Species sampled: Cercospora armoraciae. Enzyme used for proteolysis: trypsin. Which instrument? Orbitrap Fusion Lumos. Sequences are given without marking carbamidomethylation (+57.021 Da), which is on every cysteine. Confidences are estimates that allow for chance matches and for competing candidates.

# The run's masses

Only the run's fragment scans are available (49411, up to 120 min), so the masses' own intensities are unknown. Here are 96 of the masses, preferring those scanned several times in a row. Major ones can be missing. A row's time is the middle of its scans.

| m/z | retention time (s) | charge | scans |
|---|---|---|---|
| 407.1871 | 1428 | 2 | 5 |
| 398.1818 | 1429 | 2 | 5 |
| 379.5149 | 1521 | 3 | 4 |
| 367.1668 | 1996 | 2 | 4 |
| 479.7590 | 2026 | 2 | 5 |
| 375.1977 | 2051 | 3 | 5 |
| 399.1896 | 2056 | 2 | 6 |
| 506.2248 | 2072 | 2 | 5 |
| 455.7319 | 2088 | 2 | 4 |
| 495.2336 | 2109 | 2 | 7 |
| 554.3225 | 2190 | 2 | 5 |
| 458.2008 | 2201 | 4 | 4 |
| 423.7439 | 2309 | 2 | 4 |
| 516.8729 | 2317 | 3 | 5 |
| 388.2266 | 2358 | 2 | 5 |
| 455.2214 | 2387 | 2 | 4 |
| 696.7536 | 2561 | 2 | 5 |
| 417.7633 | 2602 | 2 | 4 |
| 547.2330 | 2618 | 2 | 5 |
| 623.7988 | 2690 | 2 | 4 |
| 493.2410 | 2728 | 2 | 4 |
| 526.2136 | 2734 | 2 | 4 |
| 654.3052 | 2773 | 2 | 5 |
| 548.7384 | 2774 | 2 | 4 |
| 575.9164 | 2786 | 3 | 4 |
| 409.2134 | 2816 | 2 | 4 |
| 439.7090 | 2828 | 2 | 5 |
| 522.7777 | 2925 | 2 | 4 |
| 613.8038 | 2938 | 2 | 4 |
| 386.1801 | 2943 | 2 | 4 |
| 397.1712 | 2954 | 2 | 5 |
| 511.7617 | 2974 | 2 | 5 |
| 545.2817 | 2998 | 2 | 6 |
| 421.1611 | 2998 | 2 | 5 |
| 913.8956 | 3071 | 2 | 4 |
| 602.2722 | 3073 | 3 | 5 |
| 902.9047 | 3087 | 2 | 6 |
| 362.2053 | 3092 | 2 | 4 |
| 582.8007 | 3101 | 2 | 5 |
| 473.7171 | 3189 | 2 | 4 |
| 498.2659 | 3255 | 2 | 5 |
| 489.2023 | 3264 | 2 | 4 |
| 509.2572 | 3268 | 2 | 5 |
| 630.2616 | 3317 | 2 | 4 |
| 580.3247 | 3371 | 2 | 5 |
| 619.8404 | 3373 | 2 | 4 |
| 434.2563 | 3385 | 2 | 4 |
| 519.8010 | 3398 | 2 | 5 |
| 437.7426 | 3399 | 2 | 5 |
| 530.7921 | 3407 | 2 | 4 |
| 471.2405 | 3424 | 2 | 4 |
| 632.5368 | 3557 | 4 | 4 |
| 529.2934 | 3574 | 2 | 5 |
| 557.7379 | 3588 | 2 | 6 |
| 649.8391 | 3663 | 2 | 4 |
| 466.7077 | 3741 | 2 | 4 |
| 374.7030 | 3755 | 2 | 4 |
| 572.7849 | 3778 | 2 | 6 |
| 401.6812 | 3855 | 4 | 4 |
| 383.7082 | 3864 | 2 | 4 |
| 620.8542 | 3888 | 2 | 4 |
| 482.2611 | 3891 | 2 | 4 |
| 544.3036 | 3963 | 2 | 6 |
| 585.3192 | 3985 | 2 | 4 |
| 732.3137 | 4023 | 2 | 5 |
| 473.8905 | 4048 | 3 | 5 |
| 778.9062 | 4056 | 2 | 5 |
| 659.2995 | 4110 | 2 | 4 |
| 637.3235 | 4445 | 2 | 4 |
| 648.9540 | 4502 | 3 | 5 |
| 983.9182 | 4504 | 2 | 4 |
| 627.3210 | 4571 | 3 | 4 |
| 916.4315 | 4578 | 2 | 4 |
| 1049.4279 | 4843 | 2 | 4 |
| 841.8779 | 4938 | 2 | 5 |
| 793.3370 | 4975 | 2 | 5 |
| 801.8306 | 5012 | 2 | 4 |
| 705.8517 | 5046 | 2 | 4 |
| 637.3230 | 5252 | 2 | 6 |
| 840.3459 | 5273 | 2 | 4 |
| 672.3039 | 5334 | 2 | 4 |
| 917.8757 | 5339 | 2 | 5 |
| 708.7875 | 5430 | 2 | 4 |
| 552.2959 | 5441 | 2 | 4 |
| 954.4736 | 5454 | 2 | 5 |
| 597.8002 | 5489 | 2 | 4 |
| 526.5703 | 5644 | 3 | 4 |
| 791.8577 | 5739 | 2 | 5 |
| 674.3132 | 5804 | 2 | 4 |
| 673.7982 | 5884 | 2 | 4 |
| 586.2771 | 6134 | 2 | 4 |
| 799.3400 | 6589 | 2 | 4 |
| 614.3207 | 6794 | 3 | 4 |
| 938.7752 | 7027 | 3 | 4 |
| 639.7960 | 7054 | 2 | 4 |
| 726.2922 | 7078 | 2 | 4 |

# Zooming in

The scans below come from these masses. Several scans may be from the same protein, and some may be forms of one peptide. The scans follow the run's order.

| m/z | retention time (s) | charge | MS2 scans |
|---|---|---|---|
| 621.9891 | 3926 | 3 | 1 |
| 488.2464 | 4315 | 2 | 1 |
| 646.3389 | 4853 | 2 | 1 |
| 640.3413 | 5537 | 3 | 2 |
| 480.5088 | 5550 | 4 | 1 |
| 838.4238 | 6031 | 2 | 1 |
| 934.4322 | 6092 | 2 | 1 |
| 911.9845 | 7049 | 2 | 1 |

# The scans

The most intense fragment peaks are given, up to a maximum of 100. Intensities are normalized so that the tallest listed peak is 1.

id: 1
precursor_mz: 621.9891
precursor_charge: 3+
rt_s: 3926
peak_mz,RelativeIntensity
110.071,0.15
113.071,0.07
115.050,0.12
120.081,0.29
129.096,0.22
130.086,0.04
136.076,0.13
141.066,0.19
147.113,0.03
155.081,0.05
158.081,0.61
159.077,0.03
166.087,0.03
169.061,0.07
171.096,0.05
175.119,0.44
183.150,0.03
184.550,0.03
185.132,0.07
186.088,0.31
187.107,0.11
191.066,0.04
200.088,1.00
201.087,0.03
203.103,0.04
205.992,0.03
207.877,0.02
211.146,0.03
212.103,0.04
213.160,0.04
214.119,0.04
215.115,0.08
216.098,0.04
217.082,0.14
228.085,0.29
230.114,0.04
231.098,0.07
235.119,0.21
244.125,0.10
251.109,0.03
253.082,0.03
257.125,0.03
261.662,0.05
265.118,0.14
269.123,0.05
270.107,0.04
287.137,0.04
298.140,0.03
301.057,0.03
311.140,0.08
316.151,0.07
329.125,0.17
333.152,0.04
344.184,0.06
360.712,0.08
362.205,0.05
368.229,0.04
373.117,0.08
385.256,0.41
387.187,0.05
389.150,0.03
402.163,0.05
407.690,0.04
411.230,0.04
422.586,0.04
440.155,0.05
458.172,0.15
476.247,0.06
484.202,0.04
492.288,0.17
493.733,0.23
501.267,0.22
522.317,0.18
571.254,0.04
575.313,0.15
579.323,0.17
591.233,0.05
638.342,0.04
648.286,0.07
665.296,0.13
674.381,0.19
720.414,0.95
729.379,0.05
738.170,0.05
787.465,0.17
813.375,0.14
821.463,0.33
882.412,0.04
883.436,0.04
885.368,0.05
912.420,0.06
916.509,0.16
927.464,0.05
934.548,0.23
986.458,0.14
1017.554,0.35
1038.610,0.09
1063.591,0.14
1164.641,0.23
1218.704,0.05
Ion assignments: 110.071 -> immonium H; 169.061 -> b2-NH3; 175.119 -> y1; 186.088 -> b2; 261.662 -> y4++; 269.123 -> b3-H2O; 270.107 -> b3-NH3; 287.137 -> b3; 298.140 -> int TDV-H2O; 316.151 -> int TDV; 344.184 -> int TEL; 360.712 -> y6++; 368.229 -> y3-NH3; 385.256 -> y3; 387.187 -> int ATDV; 402.163 -> b4; 484.202 -> b5-NH3; 522.317 -> y4; 638.342 -> y11-NH3++; 720.414 -> y6; 821.463 -> y7; 934.548 -> y8; 1063.591 -> y9; 1164.641 -> y10
Candidate: NATDVAQTELTPTHPIR
Confidence in the match: high
From: 14-3-3 domain-containing protein (CKM354_001243400, A0A9P3L1D7, Cercospora kikuchii)

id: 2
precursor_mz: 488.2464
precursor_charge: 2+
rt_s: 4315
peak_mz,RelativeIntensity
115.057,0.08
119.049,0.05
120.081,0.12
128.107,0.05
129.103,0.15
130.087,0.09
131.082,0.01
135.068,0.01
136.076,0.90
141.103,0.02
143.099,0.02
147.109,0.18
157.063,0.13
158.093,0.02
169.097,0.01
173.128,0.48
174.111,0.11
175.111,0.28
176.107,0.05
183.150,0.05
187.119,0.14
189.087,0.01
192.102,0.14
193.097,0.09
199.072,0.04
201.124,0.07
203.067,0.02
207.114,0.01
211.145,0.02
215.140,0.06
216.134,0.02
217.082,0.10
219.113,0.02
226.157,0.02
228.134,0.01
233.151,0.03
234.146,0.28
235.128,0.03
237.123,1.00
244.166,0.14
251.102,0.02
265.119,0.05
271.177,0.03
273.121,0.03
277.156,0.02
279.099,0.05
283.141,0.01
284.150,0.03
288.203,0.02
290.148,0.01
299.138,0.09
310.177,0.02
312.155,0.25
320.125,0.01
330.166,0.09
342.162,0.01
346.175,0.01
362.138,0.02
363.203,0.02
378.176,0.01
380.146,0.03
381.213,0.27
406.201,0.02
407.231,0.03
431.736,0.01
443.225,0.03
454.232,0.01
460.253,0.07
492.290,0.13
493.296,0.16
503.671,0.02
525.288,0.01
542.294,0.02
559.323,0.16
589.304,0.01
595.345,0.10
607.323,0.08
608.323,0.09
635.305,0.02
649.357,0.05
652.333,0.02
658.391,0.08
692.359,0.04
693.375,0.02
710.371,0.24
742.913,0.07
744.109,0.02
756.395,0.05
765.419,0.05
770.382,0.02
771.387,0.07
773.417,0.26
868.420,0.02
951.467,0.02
Ion assignments: 120.081 -> immonium F; 129.103 -> y1-H2O; 130.087 -> y1-NH3; 136.076 -> immonium Y; 216.134 -> y2-H2O; 234.146 -> y2; 237.123 -> a2; 265.119 -> b2; 312.155 -> int DTL-H2O; 330.166 -> int DTL; 362.138 -> b3-H2O; 363.203 -> y3-H2O; 380.146 -> b3; 381.213 -> y3; 595.345 -> y5; 692.359 -> y6-H2O; 710.371 -> y6
Candidate: TYDTLFSK as its M+1 isotope
Confidence in the match: fairly high
From: Beta-hexosaminidase (CKM354_001188200, A0A9P3CTV9, Cercospora kikuchii)

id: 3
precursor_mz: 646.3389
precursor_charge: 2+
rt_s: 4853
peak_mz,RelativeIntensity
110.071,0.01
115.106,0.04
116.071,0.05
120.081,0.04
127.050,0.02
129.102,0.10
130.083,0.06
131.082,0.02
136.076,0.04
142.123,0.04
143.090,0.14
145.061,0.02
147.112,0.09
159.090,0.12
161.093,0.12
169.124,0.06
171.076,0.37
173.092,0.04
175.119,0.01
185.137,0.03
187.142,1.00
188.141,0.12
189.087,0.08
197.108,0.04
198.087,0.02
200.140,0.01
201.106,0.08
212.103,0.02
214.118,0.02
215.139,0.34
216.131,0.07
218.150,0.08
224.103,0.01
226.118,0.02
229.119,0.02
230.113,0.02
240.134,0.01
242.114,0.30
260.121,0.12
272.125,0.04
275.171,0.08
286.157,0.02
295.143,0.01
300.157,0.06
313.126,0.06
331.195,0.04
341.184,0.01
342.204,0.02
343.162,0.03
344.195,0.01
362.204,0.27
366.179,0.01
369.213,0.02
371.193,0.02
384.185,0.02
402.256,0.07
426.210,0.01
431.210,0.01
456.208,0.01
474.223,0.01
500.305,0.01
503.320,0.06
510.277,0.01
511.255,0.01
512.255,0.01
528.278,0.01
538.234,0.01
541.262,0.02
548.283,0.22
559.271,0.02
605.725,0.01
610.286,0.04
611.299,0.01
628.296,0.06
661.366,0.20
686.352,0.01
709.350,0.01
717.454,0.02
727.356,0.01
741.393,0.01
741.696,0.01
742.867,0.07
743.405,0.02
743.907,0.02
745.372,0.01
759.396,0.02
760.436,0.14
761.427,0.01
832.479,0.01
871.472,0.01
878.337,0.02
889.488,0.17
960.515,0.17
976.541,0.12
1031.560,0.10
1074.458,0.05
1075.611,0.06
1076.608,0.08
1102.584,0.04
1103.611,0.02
Ion assignments: 127.050 -> int SG-H2O; 129.102 -> y1-H2O; 145.061 -> int SG; 147.112 -> y1; 159.090 -> immonium W; 161.093 -> a2; 171.076 -> b2-H2O; 189.087 -> b2; 200.140 -> y2-H2O; 212.103 -> int SAA-H2O; 214.118 -> int AAA; 218.150 -> y2; 229.119 -> int EV; 230.113 -> int SAA; 242.114 -> b3-H2O; 260.121 -> b3; 272.125 -> int AAE; 275.171 -> y3; 300.157 -> int AEV; 342.204 -> int EVL; 343.162 -> int AAAE; 344.195 -> y4-H2O; 362.204 -> y4; 371.193 -> int AAEV; 384.185 -> b5-H2O; 528.278 -> int EVLW; 548.283 -> y5; 661.366 -> y6; 760.436 -> y7; 871.472 -> y8-H2O; 889.488 -> y8; 960.515 -> y9; 1031.560 -> y10; 1102.584 -> y11
Candidate: TSAAAEVLWSGAK as its M+1 isotope
Confidence in the match: high
From: Beta-hexosaminidase (CKM354_001188200, A0A9P3CTV9, Cercospora kikuchii)

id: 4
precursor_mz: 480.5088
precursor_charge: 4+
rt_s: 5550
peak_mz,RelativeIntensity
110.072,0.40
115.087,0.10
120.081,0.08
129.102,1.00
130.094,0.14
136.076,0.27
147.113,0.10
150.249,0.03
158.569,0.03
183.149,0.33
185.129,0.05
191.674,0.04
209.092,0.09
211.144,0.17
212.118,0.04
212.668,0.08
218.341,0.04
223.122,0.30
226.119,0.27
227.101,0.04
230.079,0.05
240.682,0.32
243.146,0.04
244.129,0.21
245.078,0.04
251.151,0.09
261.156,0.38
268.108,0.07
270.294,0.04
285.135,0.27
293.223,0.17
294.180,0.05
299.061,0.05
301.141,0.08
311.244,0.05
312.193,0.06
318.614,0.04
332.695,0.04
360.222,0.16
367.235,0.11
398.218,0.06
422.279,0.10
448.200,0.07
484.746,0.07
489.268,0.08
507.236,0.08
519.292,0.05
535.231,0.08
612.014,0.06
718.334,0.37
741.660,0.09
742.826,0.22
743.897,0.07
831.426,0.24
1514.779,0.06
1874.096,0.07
Ion assignments: 110.072 -> immonium H; 120.081 -> immonium F; 129.102 -> y1-H2O; 136.076 -> immonium Y; 147.113 -> y1; 230.079 -> int GGD; 243.146 -> y2-H2O; 244.129 -> y2-NH3; 261.156 -> y2; 311.244 -> a3; 312.193 -> b6-NH3++; 360.222 -> y3; 398.218 -> int FHL; 448.200 -> int YFH; 484.746 -> y9++; 489.268 -> y4; 535.231 -> int SYFH; 718.334 -> y7; 831.426 -> y8
Candidate: LKPLTSYFHLGGDEVNK as its M+1 isotope
Confidence in the match: fairly high
From: Beta-hexosaminidase (CKM354_001188200, A0A9P3CTV9, Cercospora kikuchii)

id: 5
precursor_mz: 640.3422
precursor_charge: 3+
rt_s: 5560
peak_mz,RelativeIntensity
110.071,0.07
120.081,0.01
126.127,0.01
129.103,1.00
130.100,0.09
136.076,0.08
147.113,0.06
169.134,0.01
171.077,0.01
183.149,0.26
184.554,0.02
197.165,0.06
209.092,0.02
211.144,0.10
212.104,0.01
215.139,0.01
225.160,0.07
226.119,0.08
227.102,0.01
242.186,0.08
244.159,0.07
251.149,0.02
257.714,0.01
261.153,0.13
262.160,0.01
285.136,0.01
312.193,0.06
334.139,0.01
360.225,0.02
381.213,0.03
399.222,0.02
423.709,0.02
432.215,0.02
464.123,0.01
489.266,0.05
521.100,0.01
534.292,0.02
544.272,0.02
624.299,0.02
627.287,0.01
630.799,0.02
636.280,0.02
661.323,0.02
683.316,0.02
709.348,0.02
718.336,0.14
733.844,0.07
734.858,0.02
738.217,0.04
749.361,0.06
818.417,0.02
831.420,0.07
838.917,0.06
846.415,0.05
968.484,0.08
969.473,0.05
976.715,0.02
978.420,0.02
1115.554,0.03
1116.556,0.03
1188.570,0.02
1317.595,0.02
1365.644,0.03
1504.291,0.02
Ion assignments: 110.071 -> immonium H; 120.081 -> immonium F; 129.103 -> y1-H2O; 136.076 -> immonium Y; 147.113 -> y1; 225.160 -> b2-NH3; 242.186 -> b2; 261.153 -> y2; 312.193 -> b6-NH3++; 360.225 -> y3; 399.222 -> int PLTS; 489.266 -> y4; 630.799 -> y11-H2O++; 661.323 -> y6; 683.316 -> y12++; 718.336 -> y7; 733.844 -> y13++; 831.420 -> y8; 838.917 -> y15++; 968.484 -> y9; 1115.554 -> y10; 1116.556 -> y10 M+1; 1365.644 -> y12
Candidate: LKPLTSYFHLGGDEVNK as its M+1 isotope
Confidence in the match: high
From: Beta-hexosaminidase (CKM354_001188200, A0A9P3CTV9, Cercospora kikuchii)

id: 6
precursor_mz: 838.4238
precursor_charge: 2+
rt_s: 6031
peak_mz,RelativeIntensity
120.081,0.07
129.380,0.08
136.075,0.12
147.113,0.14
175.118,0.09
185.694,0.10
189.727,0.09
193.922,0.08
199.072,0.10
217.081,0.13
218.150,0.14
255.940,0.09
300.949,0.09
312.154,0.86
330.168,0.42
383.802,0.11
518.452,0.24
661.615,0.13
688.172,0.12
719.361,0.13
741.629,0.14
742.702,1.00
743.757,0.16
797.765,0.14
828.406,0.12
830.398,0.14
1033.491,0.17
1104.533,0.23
Ion assignments: 147.113 -> y1; 199.072 -> b2-H2O; 217.081 -> b2; 218.150 -> y2; 312.154 -> b3-H2O; 330.168 -> b3; 719.361 -> y7; 830.398 -> y8-NH3; 1033.491 -> y9; 1104.533 -> y10
Candidate: DTIIQAWQSDEAVAK as its M+1 isotope
Confidence in the match: high
From: Beta-hexosaminidase (CKM354_001188200, A0A9P3CTV9, Cercospora kikuchii)

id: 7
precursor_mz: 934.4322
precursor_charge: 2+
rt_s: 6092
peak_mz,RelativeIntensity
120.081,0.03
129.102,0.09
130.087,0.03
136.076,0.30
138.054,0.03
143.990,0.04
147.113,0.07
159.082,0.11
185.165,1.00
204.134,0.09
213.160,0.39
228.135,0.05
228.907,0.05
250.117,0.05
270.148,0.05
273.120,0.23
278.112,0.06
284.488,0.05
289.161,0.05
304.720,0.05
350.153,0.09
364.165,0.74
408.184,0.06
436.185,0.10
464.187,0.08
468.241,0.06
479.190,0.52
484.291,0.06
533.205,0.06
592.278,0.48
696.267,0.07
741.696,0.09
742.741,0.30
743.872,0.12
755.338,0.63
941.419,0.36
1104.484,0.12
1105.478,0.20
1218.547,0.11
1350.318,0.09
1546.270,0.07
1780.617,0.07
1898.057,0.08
Ion assignments: 129.102 -> y1-H2O; 130.087 -> y1-NH3; 136.076 -> immonium Y; 147.113 -> y1; 185.165 -> a2; 204.134 -> y2; 213.160 -> b2; 250.117 -> int NY-CO; 273.120 -> int TGN; 278.112 -> int NY; 350.153 -> int YW; 364.165 -> y3; 436.185 -> int TGNY; 468.241 -> b5-NH3; 479.190 -> y4; 592.278 -> y5; 755.338 -> y6; 941.419 -> y7; 1104.484 -> y8; 1105.478 -> y8 M+1
Candidate: VITGNYNYWYLDCGK as its M+2 isotope
Confidence in the match: high
From: Beta-hexosaminidase (CKM354_001188200, A0A9P3CTV9, Cercospora kikuchii)

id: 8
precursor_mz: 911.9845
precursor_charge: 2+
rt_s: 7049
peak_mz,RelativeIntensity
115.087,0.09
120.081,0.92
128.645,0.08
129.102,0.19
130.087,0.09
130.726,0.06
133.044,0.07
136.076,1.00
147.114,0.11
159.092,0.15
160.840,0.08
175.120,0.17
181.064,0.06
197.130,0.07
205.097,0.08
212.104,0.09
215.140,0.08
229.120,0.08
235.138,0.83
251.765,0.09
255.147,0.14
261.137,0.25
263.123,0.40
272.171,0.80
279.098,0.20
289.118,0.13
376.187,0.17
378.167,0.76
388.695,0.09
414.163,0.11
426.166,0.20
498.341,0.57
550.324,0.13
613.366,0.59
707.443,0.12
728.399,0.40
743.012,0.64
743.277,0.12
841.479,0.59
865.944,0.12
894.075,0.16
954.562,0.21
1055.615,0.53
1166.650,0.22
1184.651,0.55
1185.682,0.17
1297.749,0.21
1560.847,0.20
Ion assignments: 120.081 -> immonium F; 136.076 -> immonium Y; 175.120 -> y1; 197.130 -> int TL-H2O; 215.140 -> int TL; 229.120 -> int LD; 255.147 -> y2-NH3; 272.171 -> y2; 279.098 -> int YD; 376.187 -> int DFL; 378.167 -> b3; 426.166 -> int YDF; 498.341 -> y4; 613.366 -> y5; 728.399 -> y6; 841.479 -> y7; 954.562 -> y8; 1055.615 -> y9; 1166.650 -> y10-H2O; 1184.651 -> y10; 1297.749 -> y11
Candidate: VYDFLETLLDDLLPR as its M+1 isotope
Confidence in the match: high
From: Beta-hexosaminidase (CKM354_001188200, A0A9P3CTV9, Cercospora kikuchii)

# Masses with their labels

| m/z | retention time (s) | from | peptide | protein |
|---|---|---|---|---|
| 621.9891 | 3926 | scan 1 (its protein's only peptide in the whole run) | NATDVAQTELTPTHPIR | 14-3-3 domain-containing protein (A0A9P3L1D7) (rests on one peptide) |
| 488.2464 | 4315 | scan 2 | TYDTLFSK as its M+1 isotope | Beta-hexosaminidase (A0A9P3CTV9) |
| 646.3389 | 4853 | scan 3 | TSAAAEVLWSGAK as its M+1 isotope | Beta-hexosaminidase (A0A9P3CTV9) |
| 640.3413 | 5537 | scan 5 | LKPLTSYFHLGGDEVNK as its M+1 isotope | Beta-hexosaminidase (A0A9P3CTV9) |
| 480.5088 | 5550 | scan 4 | LKPLTSYFHLGGDEVNK as its M+1 isotope | Beta-hexosaminidase (A0A9P3CTV9) |
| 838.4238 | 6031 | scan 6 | DTIIQAWQSDEAVAK as its M+1 isotope | Beta-hexosaminidase (A0A9P3CTV9) |
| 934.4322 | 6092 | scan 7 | VITGNYNYWYLDCGK as its M+2 isotope | Beta-hexosaminidase (A0A9P3CTV9) |
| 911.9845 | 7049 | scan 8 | VYDFLETLLDDLLPR as its M+1 isotope | Beta-hexosaminidase (A0A9P3CTV9) |

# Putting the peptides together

- Scans 2, 3, 4, 5, 6, 7 and 8: 6 peptides of Beta-hexosaminidase (CKM354_001188200, A0A9P3CTV9, Cercospora kikuchii). These scans cover residues 87-94, 333-364, 420-434, 442-456 and 528-540 of its 589 residues.